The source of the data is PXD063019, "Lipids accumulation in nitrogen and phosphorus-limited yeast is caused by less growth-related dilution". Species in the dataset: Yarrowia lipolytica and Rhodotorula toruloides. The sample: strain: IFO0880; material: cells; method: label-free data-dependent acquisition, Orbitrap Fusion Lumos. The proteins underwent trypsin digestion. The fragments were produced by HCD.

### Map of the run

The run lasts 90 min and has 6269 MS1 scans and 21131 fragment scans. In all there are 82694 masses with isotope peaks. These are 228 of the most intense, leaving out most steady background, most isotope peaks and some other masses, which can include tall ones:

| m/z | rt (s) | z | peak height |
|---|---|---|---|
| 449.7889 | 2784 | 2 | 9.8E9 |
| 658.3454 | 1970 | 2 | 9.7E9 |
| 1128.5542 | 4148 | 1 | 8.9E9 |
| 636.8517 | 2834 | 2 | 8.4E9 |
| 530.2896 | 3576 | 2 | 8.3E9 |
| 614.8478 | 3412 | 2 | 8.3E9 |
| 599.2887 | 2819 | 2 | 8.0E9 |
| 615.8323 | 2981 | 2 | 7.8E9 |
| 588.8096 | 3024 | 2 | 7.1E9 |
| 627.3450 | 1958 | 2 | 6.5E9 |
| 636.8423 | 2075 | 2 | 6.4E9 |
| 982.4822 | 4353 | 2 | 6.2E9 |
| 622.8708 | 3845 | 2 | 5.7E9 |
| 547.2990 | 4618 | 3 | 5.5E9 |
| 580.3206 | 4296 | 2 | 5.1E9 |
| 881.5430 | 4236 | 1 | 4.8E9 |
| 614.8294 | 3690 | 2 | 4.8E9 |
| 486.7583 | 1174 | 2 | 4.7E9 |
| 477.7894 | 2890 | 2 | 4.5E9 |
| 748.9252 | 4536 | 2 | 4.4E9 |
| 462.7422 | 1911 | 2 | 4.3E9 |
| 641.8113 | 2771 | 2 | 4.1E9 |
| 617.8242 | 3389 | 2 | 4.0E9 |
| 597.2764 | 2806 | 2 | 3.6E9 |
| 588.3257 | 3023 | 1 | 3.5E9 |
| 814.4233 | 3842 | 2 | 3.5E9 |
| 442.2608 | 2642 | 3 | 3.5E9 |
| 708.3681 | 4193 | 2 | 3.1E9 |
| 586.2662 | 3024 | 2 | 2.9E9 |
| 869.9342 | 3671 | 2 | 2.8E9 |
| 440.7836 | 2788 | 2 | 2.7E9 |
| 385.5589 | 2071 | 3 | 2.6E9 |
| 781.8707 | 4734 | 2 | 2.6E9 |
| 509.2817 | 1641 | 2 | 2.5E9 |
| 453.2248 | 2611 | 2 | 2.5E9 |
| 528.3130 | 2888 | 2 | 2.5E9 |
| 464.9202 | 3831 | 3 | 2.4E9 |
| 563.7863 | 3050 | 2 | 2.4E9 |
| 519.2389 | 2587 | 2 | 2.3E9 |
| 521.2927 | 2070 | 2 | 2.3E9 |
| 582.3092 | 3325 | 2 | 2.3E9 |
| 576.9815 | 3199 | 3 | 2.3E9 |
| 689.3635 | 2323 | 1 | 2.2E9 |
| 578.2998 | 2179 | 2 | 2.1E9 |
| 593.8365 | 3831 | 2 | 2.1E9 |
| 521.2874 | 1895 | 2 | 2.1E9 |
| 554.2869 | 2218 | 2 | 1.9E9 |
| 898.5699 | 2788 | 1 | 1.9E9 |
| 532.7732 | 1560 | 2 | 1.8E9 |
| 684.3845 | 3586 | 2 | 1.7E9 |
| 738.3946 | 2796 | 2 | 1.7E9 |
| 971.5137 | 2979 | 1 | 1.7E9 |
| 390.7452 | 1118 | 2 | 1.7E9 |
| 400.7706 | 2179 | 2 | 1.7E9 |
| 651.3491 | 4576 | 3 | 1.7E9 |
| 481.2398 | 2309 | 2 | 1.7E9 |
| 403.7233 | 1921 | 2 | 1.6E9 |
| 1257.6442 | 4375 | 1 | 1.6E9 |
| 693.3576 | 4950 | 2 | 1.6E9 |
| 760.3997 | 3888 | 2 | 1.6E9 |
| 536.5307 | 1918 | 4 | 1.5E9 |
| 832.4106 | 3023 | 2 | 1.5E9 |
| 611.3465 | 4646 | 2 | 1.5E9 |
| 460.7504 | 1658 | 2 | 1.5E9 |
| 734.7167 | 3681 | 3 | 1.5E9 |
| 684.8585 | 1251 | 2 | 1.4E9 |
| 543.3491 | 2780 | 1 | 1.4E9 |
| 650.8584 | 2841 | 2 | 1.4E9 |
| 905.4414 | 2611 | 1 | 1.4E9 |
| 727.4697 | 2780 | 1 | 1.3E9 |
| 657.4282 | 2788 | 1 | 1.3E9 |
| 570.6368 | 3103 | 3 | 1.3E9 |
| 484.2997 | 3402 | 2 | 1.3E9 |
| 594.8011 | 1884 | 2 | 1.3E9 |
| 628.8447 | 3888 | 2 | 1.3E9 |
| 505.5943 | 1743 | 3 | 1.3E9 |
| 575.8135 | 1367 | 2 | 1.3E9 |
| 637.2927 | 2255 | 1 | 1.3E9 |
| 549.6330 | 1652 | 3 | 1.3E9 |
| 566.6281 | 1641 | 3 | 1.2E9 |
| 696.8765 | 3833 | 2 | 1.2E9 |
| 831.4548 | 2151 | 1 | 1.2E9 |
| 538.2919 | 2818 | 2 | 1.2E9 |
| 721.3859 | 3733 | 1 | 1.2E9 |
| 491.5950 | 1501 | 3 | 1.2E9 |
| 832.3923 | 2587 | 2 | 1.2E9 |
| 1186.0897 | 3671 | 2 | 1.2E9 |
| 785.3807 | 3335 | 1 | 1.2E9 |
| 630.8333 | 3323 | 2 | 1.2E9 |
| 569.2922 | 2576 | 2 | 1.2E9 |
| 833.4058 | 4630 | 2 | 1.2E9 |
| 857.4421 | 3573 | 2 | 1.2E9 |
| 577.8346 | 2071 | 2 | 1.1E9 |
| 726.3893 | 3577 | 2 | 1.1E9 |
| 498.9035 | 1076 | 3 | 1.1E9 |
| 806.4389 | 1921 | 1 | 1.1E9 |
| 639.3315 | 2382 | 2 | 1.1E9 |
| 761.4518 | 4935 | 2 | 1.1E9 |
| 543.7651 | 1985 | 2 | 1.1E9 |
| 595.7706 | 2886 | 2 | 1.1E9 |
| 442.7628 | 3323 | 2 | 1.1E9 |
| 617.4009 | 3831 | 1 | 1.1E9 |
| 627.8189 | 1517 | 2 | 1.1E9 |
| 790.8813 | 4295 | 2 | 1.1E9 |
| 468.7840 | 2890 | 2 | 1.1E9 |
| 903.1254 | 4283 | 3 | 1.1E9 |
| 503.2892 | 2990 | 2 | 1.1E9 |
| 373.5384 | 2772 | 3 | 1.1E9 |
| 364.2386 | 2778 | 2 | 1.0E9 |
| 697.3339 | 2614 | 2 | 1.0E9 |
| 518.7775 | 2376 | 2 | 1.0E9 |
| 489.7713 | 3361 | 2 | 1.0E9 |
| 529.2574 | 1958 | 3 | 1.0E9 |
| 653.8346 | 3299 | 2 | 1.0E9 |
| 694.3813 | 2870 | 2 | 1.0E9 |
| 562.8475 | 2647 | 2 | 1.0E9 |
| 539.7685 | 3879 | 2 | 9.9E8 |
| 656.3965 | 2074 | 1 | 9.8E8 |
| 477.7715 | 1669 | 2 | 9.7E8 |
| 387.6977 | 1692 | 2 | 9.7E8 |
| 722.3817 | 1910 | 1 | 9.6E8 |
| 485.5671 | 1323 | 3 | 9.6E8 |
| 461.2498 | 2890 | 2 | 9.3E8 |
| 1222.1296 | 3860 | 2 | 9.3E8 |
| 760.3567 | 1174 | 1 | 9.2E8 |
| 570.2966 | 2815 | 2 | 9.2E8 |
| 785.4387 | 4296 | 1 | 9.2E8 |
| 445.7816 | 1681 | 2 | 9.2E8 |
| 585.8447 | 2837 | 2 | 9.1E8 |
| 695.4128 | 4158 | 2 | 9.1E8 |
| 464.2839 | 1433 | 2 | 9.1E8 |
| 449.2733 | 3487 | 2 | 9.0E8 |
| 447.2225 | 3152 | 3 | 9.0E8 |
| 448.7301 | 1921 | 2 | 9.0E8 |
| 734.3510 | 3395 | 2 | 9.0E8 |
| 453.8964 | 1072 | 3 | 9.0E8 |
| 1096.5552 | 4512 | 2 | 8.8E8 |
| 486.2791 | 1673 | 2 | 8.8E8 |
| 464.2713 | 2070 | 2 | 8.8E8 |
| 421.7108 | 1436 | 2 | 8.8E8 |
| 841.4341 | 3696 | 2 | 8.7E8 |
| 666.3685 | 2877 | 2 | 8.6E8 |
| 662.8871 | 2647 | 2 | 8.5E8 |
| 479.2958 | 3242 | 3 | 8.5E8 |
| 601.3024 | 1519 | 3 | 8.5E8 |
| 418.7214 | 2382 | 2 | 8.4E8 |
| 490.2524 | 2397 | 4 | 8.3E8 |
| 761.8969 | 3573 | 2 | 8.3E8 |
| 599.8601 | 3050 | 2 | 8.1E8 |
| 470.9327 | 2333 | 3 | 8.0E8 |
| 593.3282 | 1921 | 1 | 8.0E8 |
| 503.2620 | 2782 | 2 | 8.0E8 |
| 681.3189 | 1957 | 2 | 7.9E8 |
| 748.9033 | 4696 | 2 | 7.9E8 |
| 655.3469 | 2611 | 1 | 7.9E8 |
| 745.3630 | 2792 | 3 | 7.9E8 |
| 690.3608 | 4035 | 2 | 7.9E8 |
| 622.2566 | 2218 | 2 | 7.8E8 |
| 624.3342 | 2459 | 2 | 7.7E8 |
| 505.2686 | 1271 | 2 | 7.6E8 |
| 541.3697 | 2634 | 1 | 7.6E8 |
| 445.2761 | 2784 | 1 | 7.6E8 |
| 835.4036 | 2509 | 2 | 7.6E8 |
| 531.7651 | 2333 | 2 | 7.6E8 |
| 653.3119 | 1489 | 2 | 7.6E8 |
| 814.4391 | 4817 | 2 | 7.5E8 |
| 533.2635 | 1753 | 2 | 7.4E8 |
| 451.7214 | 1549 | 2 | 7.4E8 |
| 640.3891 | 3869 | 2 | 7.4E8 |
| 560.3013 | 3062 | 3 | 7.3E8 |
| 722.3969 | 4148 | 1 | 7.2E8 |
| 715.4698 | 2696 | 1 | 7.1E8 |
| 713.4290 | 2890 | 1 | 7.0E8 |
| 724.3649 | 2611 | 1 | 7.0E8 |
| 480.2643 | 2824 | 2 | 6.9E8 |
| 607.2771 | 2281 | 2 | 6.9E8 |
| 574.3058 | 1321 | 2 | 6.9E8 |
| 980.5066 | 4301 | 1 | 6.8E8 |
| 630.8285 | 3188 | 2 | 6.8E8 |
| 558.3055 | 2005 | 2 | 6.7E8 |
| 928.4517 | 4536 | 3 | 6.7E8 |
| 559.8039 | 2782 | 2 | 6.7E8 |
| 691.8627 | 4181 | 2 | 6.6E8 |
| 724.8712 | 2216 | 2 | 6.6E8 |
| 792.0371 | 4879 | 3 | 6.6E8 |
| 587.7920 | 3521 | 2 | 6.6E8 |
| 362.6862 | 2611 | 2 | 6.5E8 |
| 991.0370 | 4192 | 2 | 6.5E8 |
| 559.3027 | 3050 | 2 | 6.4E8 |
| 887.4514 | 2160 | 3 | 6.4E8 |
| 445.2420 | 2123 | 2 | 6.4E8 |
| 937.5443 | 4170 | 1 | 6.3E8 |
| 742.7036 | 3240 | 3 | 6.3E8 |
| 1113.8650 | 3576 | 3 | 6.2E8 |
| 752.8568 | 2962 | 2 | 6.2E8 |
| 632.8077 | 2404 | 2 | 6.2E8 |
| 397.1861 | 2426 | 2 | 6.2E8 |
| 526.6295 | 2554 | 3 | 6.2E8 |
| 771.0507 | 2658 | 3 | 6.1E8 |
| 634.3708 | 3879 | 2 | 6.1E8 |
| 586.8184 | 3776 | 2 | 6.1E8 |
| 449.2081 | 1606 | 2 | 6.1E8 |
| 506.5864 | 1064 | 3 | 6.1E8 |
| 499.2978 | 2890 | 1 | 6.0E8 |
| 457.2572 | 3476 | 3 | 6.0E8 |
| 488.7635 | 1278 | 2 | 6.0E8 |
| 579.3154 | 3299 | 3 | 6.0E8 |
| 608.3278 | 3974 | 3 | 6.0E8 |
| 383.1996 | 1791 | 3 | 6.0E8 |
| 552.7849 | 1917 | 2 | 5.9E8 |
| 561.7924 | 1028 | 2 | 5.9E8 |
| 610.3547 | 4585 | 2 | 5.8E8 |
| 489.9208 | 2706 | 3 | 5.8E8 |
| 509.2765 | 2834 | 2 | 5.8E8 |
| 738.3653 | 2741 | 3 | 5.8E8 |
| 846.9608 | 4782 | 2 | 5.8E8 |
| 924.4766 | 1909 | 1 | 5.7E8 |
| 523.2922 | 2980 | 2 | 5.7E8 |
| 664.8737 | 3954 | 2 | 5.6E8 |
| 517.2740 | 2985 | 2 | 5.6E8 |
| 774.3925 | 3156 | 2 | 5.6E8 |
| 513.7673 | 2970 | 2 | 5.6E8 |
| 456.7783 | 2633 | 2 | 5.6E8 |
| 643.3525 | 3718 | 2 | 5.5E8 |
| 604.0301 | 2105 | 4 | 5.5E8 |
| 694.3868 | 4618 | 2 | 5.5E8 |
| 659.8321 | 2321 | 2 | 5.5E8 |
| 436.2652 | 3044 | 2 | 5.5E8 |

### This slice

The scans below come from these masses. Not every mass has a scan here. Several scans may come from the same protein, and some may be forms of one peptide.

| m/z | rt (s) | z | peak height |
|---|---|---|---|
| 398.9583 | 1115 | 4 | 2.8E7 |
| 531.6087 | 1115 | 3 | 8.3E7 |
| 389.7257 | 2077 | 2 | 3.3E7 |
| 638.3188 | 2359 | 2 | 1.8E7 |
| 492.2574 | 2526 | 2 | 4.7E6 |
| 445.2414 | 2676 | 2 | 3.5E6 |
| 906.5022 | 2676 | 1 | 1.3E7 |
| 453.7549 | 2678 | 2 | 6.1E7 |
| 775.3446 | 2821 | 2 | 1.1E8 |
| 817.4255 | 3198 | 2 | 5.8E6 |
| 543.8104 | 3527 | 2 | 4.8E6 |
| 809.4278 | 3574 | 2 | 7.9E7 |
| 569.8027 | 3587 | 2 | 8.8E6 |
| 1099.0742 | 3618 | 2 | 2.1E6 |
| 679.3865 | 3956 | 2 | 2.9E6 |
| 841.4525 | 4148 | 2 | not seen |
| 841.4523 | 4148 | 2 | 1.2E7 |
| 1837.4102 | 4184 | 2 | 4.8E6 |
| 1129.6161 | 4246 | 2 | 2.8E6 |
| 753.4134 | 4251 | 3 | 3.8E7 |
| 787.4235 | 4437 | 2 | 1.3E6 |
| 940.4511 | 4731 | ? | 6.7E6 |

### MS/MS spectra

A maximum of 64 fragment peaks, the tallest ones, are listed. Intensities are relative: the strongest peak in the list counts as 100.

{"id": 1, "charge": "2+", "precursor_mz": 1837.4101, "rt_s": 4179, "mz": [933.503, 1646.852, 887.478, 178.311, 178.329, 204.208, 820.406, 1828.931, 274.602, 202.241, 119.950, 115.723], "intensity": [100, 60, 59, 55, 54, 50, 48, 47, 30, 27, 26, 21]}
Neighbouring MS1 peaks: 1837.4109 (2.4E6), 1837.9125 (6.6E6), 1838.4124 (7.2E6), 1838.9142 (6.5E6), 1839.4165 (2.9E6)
Match: [Acetyl]-SIPTELHLPSSAQATAPPSSSTTPNSGQPTVQSEVK
Probability: 0.60
Protein: BY PROTMAP: gi|472586809|gb|EMS24328.1| 26S proteasome non-atpase regulatory subunit 9 [Rhodosporidium toruloides NP11] gi|647398222|emb|CDR41918.1| RHTO0S06e07800g1_1 [Rhodosporidium toruloides] (FGENESH: predicted gene_3.492, A0A0K3CCA0), if the peptide is right
Ions assigned:
* 820.41 = b7
* 887.48 = y8
* 933.50 = b8
* 1646.85 = b16
* 1828.93 = parent-NH3^2

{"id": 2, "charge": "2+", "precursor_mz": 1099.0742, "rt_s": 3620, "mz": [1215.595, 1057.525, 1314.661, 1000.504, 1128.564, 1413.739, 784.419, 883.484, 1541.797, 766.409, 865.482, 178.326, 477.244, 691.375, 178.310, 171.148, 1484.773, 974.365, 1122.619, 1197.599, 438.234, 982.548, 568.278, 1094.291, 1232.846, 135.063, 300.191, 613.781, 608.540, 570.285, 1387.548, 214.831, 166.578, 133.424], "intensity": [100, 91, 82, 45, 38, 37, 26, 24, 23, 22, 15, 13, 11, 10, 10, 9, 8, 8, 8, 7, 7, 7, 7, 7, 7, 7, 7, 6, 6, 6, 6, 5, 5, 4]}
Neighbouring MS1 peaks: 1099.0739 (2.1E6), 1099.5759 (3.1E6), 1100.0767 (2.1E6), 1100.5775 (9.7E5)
Match: VVTLDQGAVVSAGPPDTLSQSR
Probability: 0.99
Protein: Putative ATP-binding cassette ABC transporter (FGENESH: predicted gene_6.318, A0A0K3CG85)
Ions assigned:
* 171.15 = a2
* 300.19 = b3
* 477.24 = y4
* 691.38 = y6
* 766.41 = b8-H2O
* 784.42 = b8
* 865.48 = b9-H2O
* 883.48 = b9
* 982.55 = b10
* 1000.50 = y9
* 1057.53 = y10
* 1122.62 = b12-H2O
* 1128.56 = y11
* 1197.60 = y12-H2O
* 1215.60 = y12
* 1314.66 = y13
* 1413.74 = y14
* 1484.77 = y15
* 1541.80 = y16

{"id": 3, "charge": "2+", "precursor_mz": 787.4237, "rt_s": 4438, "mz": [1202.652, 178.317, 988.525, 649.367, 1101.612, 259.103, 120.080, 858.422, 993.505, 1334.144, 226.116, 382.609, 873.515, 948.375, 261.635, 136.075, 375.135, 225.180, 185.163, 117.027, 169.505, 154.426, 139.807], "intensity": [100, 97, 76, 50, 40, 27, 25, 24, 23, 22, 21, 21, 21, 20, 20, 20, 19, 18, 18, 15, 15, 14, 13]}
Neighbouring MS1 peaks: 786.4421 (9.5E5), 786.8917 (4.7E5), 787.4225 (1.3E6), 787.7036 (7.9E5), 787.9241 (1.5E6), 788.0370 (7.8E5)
Match: SGNITIDGIDINTLK
Probability: 0.90
Protein: Putative ATP-binding cassette ABC transporter (FGENESH: predicted gene_6.318, A0A0K3CG85)
Ions assigned:
* 259.10 = b3
* 649.37 = y12-H2O^2
* 873.52 = y8
* 988.53 = y9
* 1101.61 = y10
* 1202.65 = y11

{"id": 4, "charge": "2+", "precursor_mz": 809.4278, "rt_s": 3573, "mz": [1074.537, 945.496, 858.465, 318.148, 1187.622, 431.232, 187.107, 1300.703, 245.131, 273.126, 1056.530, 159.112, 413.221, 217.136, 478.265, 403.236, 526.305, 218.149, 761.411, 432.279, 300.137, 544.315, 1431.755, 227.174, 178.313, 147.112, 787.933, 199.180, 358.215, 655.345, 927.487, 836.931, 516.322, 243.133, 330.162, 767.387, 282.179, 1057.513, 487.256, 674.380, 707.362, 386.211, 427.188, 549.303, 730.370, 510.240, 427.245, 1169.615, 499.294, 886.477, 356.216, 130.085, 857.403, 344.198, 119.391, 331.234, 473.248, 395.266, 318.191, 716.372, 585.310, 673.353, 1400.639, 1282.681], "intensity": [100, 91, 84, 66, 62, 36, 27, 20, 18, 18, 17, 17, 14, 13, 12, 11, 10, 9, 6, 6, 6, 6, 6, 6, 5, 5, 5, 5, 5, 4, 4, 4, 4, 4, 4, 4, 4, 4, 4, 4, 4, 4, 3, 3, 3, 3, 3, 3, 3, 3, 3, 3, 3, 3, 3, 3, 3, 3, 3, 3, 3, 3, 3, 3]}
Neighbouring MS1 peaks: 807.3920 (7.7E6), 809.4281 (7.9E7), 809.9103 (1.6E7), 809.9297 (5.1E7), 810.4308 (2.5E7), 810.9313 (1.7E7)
Match: SVMLLESPSNQTLAK
Probability: 0.99
Protein: U three protein 23 (RHTO0S_10e04962g, A0A061B584)
Ions assigned:
* 130.09 = y1-NH3
* 147.11 = y1
* 159.11 = a2
* 187.11 = b2
* 199.18 = int(LL-CO)
* 217.14 = int(ML-CO)
* 218.15 = y2
* 227.17 = int(LL)
* 243.13 = int(LE)
* 245.13 = int(ML)
* 300.14 = b3-H2O
* 318.15 = b3
* 330.16 = int(LES)
* 331.23 = y3
* 344.20 = int(VML)
* 356.22 = int(LLE)
* 358.22 = int(MLL)
* 403.24 = a4
* 413.22 = b4-H2O
* 427.19 = int(PSNQ)
* 431.23 = b4
* 432.28 = y4
* 473.25 = y9^2
* 487.26 = int(MLLE)
* 516.32 = a5
* 526.31 = b5-H2O
* 544.32 = b5
* 585.31 = y11-H2O^2
* 655.35 = b6-H2O
* 673.35 = b6
* 674.38 = y6
* 716.37 = y13^2
* 761.41 = y7
* 858.47 = y8
* 927.49 = y9-H2O
* 945.50 = y9
* 1056.53 = y10-H2O
* 1057.51 = y10-NH3
* 1074.54 = y10
* 1169.62 = y11-H2O
* 1187.62 = y11
* 1300.70 = y12
* 1431.76 = y13

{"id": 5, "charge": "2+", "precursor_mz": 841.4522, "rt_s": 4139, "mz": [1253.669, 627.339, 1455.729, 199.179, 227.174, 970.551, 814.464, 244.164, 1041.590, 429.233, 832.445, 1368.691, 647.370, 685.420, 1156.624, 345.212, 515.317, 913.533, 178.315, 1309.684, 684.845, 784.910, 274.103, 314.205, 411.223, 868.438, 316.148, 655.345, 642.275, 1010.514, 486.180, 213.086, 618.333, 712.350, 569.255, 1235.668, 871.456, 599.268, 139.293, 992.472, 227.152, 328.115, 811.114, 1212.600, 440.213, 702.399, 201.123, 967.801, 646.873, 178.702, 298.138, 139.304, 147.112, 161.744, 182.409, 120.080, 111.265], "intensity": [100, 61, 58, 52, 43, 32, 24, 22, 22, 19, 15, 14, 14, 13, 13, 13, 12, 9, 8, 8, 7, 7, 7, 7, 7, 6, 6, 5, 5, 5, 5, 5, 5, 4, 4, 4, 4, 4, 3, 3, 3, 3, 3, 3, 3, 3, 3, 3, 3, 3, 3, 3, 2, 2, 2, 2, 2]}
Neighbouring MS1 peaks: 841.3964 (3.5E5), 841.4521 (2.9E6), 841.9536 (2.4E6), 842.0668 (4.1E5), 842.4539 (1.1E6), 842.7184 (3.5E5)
Match: ILSDPDAGVEGLGLTPK
Probability: 0.99
Protein: Putative ATP-binding cassette ABC transporter (FGENESH: predicted gene_6.318, A0A0K3CG85)
Ions assigned:
* 147.11 = y1
* 199.18 = a2
* 201.12 = int(LS)
* 213.09 = int(DP)
* 227.17 = b2
* 244.16 = y2
* 298.14 = int(LSD-H2O)
* 314.21 = b3
* 316.15 = int(LSD)
* 328.12 = int(DPD)
* 345.21 = y3
* 411.22 = b4-H2O
* 429.23 = b4
* 440.21 = int(PDAGV)
* 515.32 = y5
* 569.26 = int(PDAGVE)
* 618.33 = y13-H2O^2
* 627.34 = y13^2
* 684.85 = y14^2
* 685.42 = y7
* 712.35 = b7
* 784.91 = y16^2
* 814.46 = y8
* 832.45 = parent-H2O^2
* 868.44 = b9
* 913.53 = y9
* 970.55 = y10
* 1041.59 = y11
* 1156.62 = y12
* 1235.67 = y13-H2O
* 1253.67 = y13
* 1368.69 = y14
* 1455.73 = y15

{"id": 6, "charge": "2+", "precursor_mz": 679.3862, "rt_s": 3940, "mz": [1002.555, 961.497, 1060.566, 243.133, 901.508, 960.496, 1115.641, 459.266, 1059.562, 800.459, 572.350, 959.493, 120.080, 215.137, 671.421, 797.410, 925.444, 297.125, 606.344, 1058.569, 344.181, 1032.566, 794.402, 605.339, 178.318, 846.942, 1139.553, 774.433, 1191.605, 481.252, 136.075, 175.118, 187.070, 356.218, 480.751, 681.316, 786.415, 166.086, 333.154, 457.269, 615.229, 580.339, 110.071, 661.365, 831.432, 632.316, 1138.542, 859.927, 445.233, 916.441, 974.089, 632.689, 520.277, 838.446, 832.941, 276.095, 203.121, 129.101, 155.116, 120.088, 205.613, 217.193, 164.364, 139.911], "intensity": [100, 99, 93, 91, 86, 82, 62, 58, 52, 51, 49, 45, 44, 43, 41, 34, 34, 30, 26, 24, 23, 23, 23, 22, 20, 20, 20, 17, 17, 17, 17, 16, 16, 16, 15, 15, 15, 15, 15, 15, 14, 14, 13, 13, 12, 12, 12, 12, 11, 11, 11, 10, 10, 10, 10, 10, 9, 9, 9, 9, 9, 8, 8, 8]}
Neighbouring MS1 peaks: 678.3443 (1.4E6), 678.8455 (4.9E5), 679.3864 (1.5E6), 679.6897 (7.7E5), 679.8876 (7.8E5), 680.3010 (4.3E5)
Match: LELTTEVIGQVR
Probability: 0.99
Protein: Putative ATP-binding cassette ABC transporter (FGENESH: predicted gene_6.318, A0A0K3CG85)
Ions assigned:
* 175.12 = y1
* 215.14 = a2
* 243.13 = b2
* 344.18 = int(ELT)
* 356.22 = b3
* 457.27 = b4
* 459.27 = y4
* 572.35 = y5
* 671.42 = y6
* 786.42 = b7
* 800.46 = y7
* 901.51 = y8
* 1002.56 = y9
* 1115.64 = y10

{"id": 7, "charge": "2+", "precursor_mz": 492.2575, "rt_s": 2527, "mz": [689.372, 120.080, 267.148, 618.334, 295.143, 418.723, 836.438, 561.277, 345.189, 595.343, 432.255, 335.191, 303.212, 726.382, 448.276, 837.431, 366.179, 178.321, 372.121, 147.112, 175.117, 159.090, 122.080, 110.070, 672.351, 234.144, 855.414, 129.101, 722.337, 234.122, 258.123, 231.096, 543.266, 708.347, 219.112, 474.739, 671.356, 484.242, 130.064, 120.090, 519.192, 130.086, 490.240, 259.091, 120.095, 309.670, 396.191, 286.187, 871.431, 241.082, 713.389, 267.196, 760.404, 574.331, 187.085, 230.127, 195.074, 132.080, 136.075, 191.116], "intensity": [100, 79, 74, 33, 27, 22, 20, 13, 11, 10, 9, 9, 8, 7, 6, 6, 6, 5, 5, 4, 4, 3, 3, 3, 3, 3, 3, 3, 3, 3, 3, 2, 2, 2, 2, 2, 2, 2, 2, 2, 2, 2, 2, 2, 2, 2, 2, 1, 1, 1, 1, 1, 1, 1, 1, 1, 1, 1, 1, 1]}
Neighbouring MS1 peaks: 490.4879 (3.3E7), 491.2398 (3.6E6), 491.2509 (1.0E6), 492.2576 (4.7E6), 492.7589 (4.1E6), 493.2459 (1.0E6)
Match: FFAWERK
Probability: 0.99
Protein: Putative ATP-binding cassette ABC transporter (FGENESH: predicted gene_6.318, A0A0K3CG85)
Ions assigned:
* 120.08 = immonium F
* 129.10 = y1-H2O
* 130.09 = y1-NH3
* 147.11 = y1
* 159.09 = immonium W
* 191.12 = int(FA-CO)
* 219.11 = int(FA)
* 230.13 = int(AW-CO)
* 258.12 = int(AW)
* 267.15 = a2
* 286.19 = y2-NH3
* 295.14 = b2
* 303.21 = y2
* 309.67 = y4^2
* 345.19 = y5^2
* 366.18 = b3
* 418.72 = y6^2
* 432.26 = y3
* 543.27 = int(AWER)
* 618.33 = y4
* 671.36 = y5-H2O
* 689.37 = y5
* 836.44 = y6
Likely interfering peptide: EEMFITSK, charge 2, m/z 492.74; its peaks: y2 234.14, b2 259.09, y3 335.19, y4 448.28, y5 595.34, y6 726.38

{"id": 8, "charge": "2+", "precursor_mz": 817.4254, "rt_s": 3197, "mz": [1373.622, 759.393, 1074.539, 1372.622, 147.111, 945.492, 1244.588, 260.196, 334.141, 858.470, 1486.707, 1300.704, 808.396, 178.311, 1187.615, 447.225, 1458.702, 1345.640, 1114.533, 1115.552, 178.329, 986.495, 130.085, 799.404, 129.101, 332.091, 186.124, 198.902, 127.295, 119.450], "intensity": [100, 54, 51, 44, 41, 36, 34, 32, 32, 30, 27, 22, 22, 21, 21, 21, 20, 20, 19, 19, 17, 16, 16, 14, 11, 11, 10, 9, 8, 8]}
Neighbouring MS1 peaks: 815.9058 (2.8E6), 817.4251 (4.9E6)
Compared with scan 4, this peptide measures about 16.00 Da heavier. Recurring here: that scan's y1, y8, y9, y10, y11 and y12. Shifted by that mass: scan 4's b3 to 334.14, b4 to 447.23.
Match: SVM[Oxidation]LLESPSNQTLAK
Probability: 0.90
Protein: U three protein 23 (RHTO0S_10e04962g, A0A061B584)
Ions assigned:
* 129.10 = y1-H2O
* 130.09 = y1-NH3
* 147.11 = y1
* 334.14 = b3
* 447.23 = b4
* 858.47 = y8
* 945.49 = y9
* 1074.54 = y10
* 1187.62 = y11
* 1300.70 = y12

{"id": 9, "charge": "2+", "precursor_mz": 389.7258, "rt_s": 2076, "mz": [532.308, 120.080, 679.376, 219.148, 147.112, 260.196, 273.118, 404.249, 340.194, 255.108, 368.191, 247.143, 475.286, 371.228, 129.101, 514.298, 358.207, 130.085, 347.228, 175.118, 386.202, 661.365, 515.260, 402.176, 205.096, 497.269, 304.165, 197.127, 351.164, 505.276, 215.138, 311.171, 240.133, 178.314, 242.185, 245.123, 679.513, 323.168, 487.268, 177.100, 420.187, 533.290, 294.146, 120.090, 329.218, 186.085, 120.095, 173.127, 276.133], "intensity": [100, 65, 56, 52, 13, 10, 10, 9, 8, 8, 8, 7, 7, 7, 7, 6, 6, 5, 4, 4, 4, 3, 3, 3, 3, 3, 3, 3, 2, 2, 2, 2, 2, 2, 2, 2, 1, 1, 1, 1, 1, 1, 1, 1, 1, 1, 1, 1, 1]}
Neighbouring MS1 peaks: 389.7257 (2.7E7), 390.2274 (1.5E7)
Match: VFGAGSIK
Probability: 0.98
Protein: Putative ATP-binding cassette ABC transporter (FGENESH: predicted gene_6.318, A0A0K3CG85)
Ions assigned:
* 120.08 = immonium F
* 129.10 = y1-H2O
* 130.09 = y1-NH3
* 147.11 = y1
* 177.10 = int(FG-CO)
* 186.09 = int(GAG)
* 205.10 = int(FG)
* 219.15 = a2
* 242.19 = y2-H2O
* 247.14 = b2
* 260.20 = y2
* 273.12 = int(GAGS)
* 276.13 = int(FGA)
* 304.17 = b3
* 329.22 = y3-H2O
* 340.19 = y7^2
* 347.23 = y3
* 404.25 = y4
* 475.29 = y5
* 514.30 = y6-H2O
* 532.31 = y6
* 661.37 = y7-H2O
* 679.38 = y7

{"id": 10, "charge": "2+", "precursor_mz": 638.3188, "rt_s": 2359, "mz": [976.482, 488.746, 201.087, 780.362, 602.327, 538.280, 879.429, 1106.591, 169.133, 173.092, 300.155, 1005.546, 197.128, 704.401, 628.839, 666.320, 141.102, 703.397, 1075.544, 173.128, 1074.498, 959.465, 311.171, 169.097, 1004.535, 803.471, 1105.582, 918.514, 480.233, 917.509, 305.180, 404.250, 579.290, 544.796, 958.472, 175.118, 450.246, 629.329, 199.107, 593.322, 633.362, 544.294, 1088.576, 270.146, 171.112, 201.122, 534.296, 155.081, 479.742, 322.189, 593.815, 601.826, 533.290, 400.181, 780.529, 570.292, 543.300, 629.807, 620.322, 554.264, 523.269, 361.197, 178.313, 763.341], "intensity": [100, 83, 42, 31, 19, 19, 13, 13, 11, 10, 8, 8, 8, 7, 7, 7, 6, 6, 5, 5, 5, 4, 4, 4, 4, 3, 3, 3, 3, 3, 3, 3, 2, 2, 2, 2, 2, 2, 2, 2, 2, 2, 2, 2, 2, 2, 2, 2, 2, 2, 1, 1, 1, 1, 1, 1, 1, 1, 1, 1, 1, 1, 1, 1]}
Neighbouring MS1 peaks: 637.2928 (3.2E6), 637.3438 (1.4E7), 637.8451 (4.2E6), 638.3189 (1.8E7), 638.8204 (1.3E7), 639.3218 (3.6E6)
Match: AEVPVNSEQFR
Probability: 0.99
Protein: CBF/Mak21 family-domain containing protein (AAT19DRAFT_12600, A0A2T0AGQ8)
Ions assigned:
* 169.13 = int(VP-CO)
* 173.09 = a2
* 175.12 = y1
* 197.13 = int(VP)
* 201.09 = b2
* 300.16 = b3
* 311.17 = int(PVN)
* 322.19 = y2
* 450.25 = y3
* 479.74 = y8-H2O^2
* 480.23 = y8-NH3^2
* 488.75 = y8^2
* 538.28 = y9^2
* 579.29 = y4
* 629.81 = parent-NH3^2
* 666.32 = y5
* 763.34 = y6-NH3
* 780.36 = y6
* 879.43 = y7
* 958.47 = y8-H2O
* 959.47 = y8-NH3
* 976.48 = y8
* 1075.54 = y9
Likely interfering peptide: APTSNVAVEVGTK, charge 2, m/z 636.84; its peaks: b2 169.10, b3 270.15, y3 305.18, y4 404.25, y5 533.29, y7 703.40

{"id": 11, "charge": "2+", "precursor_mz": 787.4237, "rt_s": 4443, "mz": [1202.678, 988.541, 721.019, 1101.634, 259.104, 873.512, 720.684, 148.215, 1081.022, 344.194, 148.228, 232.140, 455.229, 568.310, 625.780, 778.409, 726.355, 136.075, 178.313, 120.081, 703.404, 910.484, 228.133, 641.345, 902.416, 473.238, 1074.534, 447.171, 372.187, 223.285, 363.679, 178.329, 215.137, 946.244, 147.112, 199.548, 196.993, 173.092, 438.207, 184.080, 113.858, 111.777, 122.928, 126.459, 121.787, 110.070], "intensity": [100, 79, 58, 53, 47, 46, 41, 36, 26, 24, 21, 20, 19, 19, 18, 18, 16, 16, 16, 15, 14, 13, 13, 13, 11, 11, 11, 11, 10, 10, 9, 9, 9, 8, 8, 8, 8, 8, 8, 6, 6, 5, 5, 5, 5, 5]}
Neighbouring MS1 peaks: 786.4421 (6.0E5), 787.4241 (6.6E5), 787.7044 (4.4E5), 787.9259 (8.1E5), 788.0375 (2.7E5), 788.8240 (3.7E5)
Same precursor as scan 3 and at about the same time. Shared peaks include scan 3's b3, y8, y9, y10 and y11.
Match: SGNITIDGIDINTLK
Probability: 0.99
Protein: Putative ATP-binding cassette ABC transporter (FGENESH: predicted gene_6.318, A0A0K3CG85)
Ions assigned:
* 147.11 = y1
* 259.10 = b3
* 344.19 = a4
* 372.19 = b4
* 455.23 = b5-H2O
* 473.24 = b5
* 568.31 = b6-H2O
* 703.40 = y6
* 778.41 = parent-H2O^2
* 873.51 = y8
* 988.54 = y9
* 1101.63 = y10
* 1202.68 = y11

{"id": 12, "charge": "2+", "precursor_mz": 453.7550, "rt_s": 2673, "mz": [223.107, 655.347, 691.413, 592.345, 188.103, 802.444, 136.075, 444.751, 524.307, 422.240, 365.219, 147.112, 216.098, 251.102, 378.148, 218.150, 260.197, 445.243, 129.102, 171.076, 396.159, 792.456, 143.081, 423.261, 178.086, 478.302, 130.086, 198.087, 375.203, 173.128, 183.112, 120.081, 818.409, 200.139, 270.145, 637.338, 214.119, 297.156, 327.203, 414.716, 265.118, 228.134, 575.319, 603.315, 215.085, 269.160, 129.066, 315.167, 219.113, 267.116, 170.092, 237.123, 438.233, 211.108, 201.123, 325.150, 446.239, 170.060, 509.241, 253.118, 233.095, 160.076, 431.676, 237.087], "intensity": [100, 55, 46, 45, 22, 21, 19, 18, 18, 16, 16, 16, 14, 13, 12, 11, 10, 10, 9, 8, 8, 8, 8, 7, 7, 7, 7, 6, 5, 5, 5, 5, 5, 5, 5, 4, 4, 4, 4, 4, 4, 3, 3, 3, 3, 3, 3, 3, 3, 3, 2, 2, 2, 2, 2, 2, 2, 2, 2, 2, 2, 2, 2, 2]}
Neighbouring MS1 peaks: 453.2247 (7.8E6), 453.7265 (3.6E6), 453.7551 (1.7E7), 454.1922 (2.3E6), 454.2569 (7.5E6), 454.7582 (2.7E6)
Match: NTVNIFAK
Probability: 0.99
Protein: Uricase (FGENESH: predicted gene_13.118, A0A0K3CP09)
Ions assigned:
* 120.08 = immonium F
* 129.10 = y1-H2O
* 130.09 = y1-NH3
* 147.11 = y1
* 188.10 = a2
* 198.09 = b2-H2O
* 200.14 = y2-H2O
* 201.12 = y2-NH3
* 216.10 = b2
* 218.15 = y2
* 297.16 = b3-H2O
* 315.17 = b3
* 327.20 = int(VNI)
* 365.22 = y3
* 375.20 = int(NIF)
* 444.75 = parent-H2O^2
* 445.24 = parent-NH3^2
* 446.24 = int(NIFA)
* 478.30 = y4
* 575.32 = y5-NH3
* 592.35 = y5
* 691.41 = y6
* 792.46 = y7

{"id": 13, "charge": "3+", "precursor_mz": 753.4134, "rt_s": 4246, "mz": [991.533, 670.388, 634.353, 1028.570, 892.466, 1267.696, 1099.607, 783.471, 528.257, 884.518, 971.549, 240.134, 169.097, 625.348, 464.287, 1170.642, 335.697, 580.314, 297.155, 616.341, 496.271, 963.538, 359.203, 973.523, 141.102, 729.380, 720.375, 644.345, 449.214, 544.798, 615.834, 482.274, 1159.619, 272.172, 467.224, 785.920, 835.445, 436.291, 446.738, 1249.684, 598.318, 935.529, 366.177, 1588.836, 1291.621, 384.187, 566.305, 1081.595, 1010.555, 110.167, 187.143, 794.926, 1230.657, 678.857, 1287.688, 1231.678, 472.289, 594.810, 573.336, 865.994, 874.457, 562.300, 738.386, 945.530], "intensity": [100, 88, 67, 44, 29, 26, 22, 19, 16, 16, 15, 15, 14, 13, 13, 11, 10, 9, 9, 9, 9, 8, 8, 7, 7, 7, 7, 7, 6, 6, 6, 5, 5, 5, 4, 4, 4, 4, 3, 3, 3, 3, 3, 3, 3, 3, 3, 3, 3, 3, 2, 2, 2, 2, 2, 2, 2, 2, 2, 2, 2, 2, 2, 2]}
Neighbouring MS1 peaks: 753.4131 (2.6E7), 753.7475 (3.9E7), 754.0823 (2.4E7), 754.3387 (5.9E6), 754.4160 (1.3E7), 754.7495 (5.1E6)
Match: AFAHTPPLGVPAAGSTLPTLSPR
Probability: 0.99
Protein: Putative ATP-binding cassette ABC transporter (FGENESH: predicted gene_6.318, A0A0K3CG85)
Ions assigned:
* 141.10 = int(PA-CO)
* 169.10 = int(PA)
* 240.13 = int(PAA)
* 272.17 = y2
* 297.16 = int(PAAG)
* 335.70 = y6^2
* 359.20 = y3
* 384.19 = int(PAAGS)
* 446.74 = b9^2
* 464.29 = int(PPLGV)
* 472.29 = y4
* 496.27 = b10^2
* 528.26 = b5
* 544.80 = b11^2
* 573.34 = y5
* 580.31 = b12^2
* 615.83 = b13^2
* 625.35 = y13-H2O^2
* 634.35 = y13^2
* 644.35 = b14^2
* 670.39 = y6
* 678.86 = b15-H2O^2
* 729.38 = b16-H2O^2
* 738.39 = b16^2
* 783.47 = y7
* 785.92 = b17-H2O^2
* 794.93 = b17^2
* 835.45 = b8
* 865.99 = y18^2
* 874.46 = b9-H2O
* 884.52 = y8
* 892.47 = b9
* 963.54 = a10
* 971.55 = y9
* 973.52 = b10-H2O
* 991.53 = b10
* 1010.56 = y10-H2O
* 1028.57 = y10
* 1081.60 = y11-H2O
* 1099.61 = y11
* 1159.62 = b12
* 1170.64 = y12
* 1230.66 = b13
* 1249.68 = y13-H2O
* 1267.70 = y13
* 1287.69 = b14
* 1588.84 = b17

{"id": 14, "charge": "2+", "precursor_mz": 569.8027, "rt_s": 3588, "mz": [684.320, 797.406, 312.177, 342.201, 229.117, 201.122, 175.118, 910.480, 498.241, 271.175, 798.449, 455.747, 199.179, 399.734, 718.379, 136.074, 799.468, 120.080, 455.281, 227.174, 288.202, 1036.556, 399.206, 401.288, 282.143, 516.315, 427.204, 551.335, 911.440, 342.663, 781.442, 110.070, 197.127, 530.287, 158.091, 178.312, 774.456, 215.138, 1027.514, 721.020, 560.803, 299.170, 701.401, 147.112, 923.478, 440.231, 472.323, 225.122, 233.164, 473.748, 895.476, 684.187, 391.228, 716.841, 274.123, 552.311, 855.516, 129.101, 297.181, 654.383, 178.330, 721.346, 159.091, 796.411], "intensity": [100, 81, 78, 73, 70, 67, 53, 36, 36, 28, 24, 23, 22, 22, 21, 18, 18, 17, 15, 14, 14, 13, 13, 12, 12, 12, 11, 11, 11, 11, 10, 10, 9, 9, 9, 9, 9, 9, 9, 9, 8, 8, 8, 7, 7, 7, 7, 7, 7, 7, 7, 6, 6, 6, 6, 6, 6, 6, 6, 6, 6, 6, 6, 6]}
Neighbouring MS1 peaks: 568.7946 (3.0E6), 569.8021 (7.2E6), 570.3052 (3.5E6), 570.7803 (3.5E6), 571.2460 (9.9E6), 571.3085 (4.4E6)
Match: DIILWADHR
Probability: 0.99
Protein: BY PROTMAP: gi|472584610|gb|EMS22196.1| protein of carbohydrate kinase, FGGY type family [Rhodosporidium toruloides NP11] gi|647399283|emb|CDR43850.1| RHTO0S08e07008g1_1 [Rhodosporidium toruloides] (FGENESH: predicted gene_5.543, A0A0K3CEY9)
Ions assigned:
* 110.07 = immonium H
* 158.09 = y1-NH3
* 159.09 = immonium W
* 175.12 = y1
* 199.18 = int(II-CO)
* 201.12 = a2
* 227.17 = int(II)
* 229.12 = b2
* 312.18 = y2
* 342.20 = b3
* 342.66 = y5^2
* 399.21 = y6^2
* 427.20 = y3
* 455.28 = b4
* 455.75 = y7^2
* 498.24 = y4
* 560.80 = parent-H2O^2
* 684.32 = y5
* 797.41 = y6
* 910.48 = y7

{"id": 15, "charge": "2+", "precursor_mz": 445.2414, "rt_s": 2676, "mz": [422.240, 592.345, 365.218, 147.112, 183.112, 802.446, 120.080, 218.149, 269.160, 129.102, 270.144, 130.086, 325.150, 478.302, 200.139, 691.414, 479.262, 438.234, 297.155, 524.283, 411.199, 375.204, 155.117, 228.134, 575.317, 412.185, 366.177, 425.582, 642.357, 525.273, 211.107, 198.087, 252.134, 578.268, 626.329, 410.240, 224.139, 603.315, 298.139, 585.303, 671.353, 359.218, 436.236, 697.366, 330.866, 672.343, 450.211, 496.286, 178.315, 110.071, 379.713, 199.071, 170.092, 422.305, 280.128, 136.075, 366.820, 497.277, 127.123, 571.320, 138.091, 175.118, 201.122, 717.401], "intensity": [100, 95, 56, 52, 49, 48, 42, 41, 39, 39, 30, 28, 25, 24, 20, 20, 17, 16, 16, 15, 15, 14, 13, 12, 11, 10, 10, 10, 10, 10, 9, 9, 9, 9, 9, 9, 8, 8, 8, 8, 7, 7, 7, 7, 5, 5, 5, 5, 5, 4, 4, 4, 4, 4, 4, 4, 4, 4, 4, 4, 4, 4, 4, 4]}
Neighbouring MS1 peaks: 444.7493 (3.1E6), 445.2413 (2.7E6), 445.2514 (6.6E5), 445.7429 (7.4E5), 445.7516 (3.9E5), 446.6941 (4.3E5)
Relative to scan 12, this peptide measures about 17.03 Da lighter. The peaks in common include scan 12's y1, y2, y3, y4, y5 and y6. Moved by the same mass: scan 12's b2 to 199.07, b3 to 298.14.
Match: N[Ammonia-loss]TVNIFAK
Probability: 0.75
Protein: Uricase (FGENESH: predicted gene_13.118, A0A0K3CP09), if the peptide is right
Ions assigned:
* 120.08 = immonium F
* 129.10 = y1-H2O
* 130.09 = y1-NH3
* 147.11 = y1
* 199.07 = b2
* 200.14 = y2-H2O
* 201.12 = y2-NH3
* 218.15 = y2
* 228.13 = int(NI)
* 270.14 = a3
* 280.13 = b3-H2O
* 298.14 = b3
* 365.22 = y3
* 375.20 = int(NIF)
* 412.19 = b4
* 436.24 = parent-H2O^2
* 478.30 = y4
* 525.27 = b5
* 575.32 = y5-NH3
* 592.35 = y5
* 672.34 = b6
* 691.41 = y6

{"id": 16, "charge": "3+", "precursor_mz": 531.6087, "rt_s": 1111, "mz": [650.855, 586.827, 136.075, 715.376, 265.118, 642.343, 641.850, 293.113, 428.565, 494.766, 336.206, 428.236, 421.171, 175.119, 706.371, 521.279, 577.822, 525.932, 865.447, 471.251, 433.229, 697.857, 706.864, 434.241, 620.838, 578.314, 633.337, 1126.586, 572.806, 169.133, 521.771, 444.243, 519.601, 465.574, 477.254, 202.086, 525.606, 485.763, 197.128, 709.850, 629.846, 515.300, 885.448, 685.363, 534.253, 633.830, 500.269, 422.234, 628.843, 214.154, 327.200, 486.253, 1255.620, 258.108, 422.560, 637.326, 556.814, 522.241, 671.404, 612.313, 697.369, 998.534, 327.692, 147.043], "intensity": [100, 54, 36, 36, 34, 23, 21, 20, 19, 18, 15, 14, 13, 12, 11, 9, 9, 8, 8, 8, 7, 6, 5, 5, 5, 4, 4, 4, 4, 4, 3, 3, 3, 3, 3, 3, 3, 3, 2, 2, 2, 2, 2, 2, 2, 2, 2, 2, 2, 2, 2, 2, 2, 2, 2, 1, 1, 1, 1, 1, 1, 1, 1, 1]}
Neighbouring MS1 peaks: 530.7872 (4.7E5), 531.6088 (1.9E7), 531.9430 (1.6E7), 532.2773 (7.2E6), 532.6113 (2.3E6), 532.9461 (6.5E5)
Match: YEQLATTDRPSRR
Probability: 0.99
Protein: Putative ATP-binding cassette ABC transporter (FGENESH: predicted gene_6.318, A0A0K3CG85)
Ions assigned:
* 136.08 = immonium Y
* 175.12 = y1
* 258.11 = int(EQ)
* 265.12 = a2
* 293.11 = b2
* 327.20 = y5-H2O^2
* 327.69 = y5-NH3^2
* 336.21 = y5^2
* 421.17 = b3
* 434.24 = y11^3
* 444.24 = y7^2
* 477.25 = y12^3
* 485.76 = y8-H2O^2
* 486.25 = y8-NH3^2
* 494.77 = y8^2
* 515.30 = y4
* 521.28 = y9-H2O^2
* 521.77 = y9-NH3^2
* 525.61 = parent-H2O^3
* 525.93 = parent-NH3^3
* 534.25 = b4
* 577.82 = y10-H2O^2
* 578.31 = y10-NH3^2
* 586.83 = y10^2
* 641.85 = y11-H2O^2
* 642.34 = y11-NH3^2
* 650.86 = y11^2
* 671.40 = y5
* 706.37 = y12-H2O^2
* 706.86 = y12-NH3^2
* 709.85 = b12^2
* 715.38 = y12^2

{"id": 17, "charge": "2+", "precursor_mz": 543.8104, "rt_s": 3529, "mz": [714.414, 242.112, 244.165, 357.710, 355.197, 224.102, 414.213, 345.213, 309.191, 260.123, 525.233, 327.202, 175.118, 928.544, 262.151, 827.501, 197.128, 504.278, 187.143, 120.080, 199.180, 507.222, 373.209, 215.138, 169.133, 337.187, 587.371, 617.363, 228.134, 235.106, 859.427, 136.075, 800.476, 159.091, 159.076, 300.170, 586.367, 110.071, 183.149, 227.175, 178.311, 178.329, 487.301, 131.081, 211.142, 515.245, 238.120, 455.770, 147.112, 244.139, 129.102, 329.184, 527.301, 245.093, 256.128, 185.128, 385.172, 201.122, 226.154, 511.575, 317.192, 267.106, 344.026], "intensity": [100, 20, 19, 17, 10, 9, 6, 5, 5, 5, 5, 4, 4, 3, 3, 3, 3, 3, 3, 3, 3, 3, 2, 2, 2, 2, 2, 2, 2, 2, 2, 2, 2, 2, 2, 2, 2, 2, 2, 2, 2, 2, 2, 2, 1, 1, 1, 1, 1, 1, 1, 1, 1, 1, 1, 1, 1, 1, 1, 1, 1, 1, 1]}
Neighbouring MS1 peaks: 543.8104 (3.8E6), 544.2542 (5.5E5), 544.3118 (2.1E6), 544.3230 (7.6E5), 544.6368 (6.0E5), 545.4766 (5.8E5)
Match: ASTIPLLESR
Probability: 0.99
Protein: BZIP domain-containing protein (AAT19DRAFT_14767, A0A2T0A8T0)
Ions assigned:
* 131.08 = a2
* 159.08 = b2
* 175.12 = y1
* 183.15 = int(IP-CO)
* 187.14 = int(TI-CO)
* 197.13 = int(TI-H2O)
* 199.18 = int(LL-CO)
* 211.14 = int(IP)
* 215.14 = int(TI)
* 227.18 = int(LL)
* 242.11 = b3-H2O
* 244.14 = y2-H2O
* 260.12 = b3
* 262.15 = y2
* 345.21 = a4
* 355.20 = b4-H2O
* 357.71 = y6^2
* 373.21 = b4
* 455.77 = y8-H2O^2
* 504.28 = y4
* 617.36 = y5
* 714.41 = y6
* 827.50 = y7
* 928.54 = y8

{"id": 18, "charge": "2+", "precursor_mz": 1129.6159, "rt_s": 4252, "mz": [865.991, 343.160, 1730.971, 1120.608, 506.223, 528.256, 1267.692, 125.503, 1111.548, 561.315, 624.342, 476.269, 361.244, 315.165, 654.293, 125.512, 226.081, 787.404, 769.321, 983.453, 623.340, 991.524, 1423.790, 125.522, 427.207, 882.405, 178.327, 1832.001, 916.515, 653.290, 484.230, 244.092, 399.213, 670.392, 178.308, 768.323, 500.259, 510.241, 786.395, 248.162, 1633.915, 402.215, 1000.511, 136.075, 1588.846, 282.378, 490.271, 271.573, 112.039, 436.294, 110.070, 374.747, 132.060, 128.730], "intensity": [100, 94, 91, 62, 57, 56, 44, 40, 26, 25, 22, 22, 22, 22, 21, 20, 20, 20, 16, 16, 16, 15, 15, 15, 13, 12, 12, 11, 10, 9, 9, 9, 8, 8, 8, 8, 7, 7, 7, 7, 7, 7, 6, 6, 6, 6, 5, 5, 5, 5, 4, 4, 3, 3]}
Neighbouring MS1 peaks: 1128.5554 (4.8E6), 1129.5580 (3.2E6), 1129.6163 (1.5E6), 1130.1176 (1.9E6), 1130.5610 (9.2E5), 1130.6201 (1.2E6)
Same neutral mass as scan 13, in a different charge state and at about the same time. Shared peaks include that scan's b5, b10, b17, y6, y13 and y18^2.
Match: AFAHTPPLGVPAAGSTLPTLSPR
Probability: 0.90
Protein: Putative ATP-binding cassette ABC transporter (FGENESH: predicted gene_6.318, A0A0K3CG85)
Ions assigned:
* 110.07 = immonium H
* 399.21 = a4
* 427.21 = b4
* 500.26 = a5
* 510.24 = b5-H2O
* 528.26 = b5
* 670.39 = y6
* 865.99 = y18^2
* 916.52 = y19^2
* 991.52 = b10
* 1120.61 = parent-H2O^2
* 1267.69 = y13
* 1423.79 = y15
* 1588.85 = b17
* 1633.92 = y17
* 1730.97 = y18
* 1832.00 = y19

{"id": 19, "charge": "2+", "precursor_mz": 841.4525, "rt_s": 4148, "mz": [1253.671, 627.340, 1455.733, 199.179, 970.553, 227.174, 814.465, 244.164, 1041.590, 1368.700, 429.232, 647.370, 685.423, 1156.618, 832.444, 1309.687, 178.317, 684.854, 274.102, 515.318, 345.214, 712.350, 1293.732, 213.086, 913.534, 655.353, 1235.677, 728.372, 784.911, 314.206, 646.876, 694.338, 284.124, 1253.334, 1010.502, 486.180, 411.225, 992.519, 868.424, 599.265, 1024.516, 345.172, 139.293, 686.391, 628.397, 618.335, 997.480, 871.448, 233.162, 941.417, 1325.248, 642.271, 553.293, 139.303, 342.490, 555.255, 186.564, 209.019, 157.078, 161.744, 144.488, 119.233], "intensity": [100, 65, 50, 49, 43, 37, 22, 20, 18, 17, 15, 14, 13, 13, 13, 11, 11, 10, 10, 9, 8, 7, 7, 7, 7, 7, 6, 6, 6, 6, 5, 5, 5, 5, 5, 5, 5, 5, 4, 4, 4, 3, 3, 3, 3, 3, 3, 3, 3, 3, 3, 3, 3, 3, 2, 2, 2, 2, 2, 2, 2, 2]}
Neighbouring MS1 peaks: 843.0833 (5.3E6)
The same precursor as scan 5 and at about the same time. Shared peaks include scan 5's y11, y12, y13, y13^2, y14, y14^2, y15 and y16^2.
Match: ILSDPDAGVEGLGLTPK
Probability: 0.99
Protein: Putative ATP-binding cassette ABC transporter (FGENESH: predicted gene_6.318, A0A0K3CG85)
Ions assigned:
* 199.18 = a2
* 213.09 = int(DP)
* 227.17 = b2
* 244.16 = y2
* 284.12 = int(PDA)
* 314.21 = b3
* 345.21 = y3
* 411.23 = b4-H2O
* 429.23 = b4
* 515.32 = y5
* 618.34 = y13-H2O^2
* 627.34 = y13^2
* 628.40 = y6
* 684.85 = y14^2
* 685.42 = y7
* 694.34 = b7-H2O
* 712.35 = b7
* 728.37 = y15^2
* 784.91 = y16^2
* 814.47 = y8
* 832.44 = parent-H2O^2
* 913.53 = y9
* 970.55 = y10
* 997.48 = b10
* 1041.59 = y11
* 1156.62 = y12
* 1253.67 = y13
* 1368.70 = y14
* 1455.73 = y15

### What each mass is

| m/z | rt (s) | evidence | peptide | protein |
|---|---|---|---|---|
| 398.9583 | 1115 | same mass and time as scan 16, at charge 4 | YEQLATTDRPSRR | Putative ATP-binding cassette ABC transporter (A0A0K3CG85) |
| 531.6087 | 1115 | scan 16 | YEQLATTDRPSRR | Putative ATP-binding cassette ABC transporter (A0A0K3CG85) |
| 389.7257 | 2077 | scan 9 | VFGAGSIK | Putative ATP-binding cassette ABC transporter (A0A0K3CG85) |
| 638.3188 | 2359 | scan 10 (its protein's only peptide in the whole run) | AEVPVNSEQFR | CBF/Mak21 family-domain containing protein (A0A2T0AGQ8) (rests on one peptide) |
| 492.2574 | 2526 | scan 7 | FFAWERK | Putative ATP-binding cassette ABC transporter (A0A0K3CG85) |
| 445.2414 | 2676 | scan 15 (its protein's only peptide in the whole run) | N[Ammonia-loss]TVNIFAK (uncertain) | Uricase (A0A0K3CP09), if the peptide is right (rests on one peptide) |
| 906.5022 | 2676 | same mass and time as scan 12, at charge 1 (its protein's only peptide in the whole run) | NTVNIFAK | Uricase (A0A0K3CP09) (rests on one peptide) |
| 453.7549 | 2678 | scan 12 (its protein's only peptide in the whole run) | NTVNIFAK | Uricase (A0A0K3CP09) (rests on one peptide) |
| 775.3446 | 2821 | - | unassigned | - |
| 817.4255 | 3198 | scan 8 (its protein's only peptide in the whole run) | SVM[Oxidation]LLESPSNQTLAK | U three protein 23 (A0A061B584) (rests on one peptide) |
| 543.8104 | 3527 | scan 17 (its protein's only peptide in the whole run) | ASTIPLLESR | BZIP domain-containing protein (A0A2T0A8T0) (rests on one peptide) |
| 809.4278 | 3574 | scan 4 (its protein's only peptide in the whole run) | SVMLLESPSNQTLAK | U three protein 23 (A0A061B584) (rests on one peptide) |
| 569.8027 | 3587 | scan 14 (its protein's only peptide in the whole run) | DIILWADHR | BY PROTMAP: gi|472584610|gb|EMS22196.1| protein of carbohydrate kinase, FGGY type family [Rhodosporidium toruloides NP11] gi|647399283|emb|CDR43850.1| RHTO0S08e07008g1_1 [Rhodosporidium toruloides] (A0A0K3CEY9) (rests on one peptide) |
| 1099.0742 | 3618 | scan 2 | VVTLDQGAVVSAGPPDTLSQSR | Putative ATP-binding cassette ABC transporter (A0A0K3CG85) |
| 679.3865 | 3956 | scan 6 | LELTTEVIGQVR | Putative ATP-binding cassette ABC transporter (A0A0K3CG85) |
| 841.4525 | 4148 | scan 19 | ILSDPDAGVEGLGLTPK | Putative ATP-binding cassette ABC transporter (A0A0K3CG85) |
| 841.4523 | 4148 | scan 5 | ILSDPDAGVEGLGLTPK | Putative ATP-binding cassette ABC transporter (A0A0K3CG85) |
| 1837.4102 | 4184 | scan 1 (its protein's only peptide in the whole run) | [Acetyl]-SIPTELHLPSSAQATAPPSSSTTPNSGQPTVQSEVK (uncertain) | BY PROTMAP: gi|472586809|gb|EMS24328.1| 26S proteasome non-atpase regulatory subunit 9 [Rhodosporidium toruloides NP11] gi|647398222|emb|CDR41918.1| RHTO0S06e07800g1_1 [Rhodosporidium toruloides] (A0A0K3CCA0), if the peptide is right (rests on one peptide) |
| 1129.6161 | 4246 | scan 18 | AFAHTPPLGVPAAGSTLPTLSPR | Putative ATP-binding cassette ABC transporter (A0A0K3CG85) |
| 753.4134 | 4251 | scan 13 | AFAHTPPLGVPAAGSTLPTLSPR | Putative ATP-binding cassette ABC transporter (A0A0K3CG85) |
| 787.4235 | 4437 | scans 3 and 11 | SGNITIDGIDINTLK | Putative ATP-binding cassette ABC transporter (A0A0K3CG85) |
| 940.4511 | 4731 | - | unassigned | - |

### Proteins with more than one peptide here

- Scans 2, 3, 5, 6, 7, 9, 11, 13, 16, 18 and 19: 8 peptides of Putative ATP-binding cassette ABC transporter (FGENESH: predicted gene_6.318, A0A0K3CG85). These scans cover residues 78-90, 354-361, 403-419, 656-667, 671-677, 1011-1032, 1528-1542 and 1998-2020 of its 2179 residues.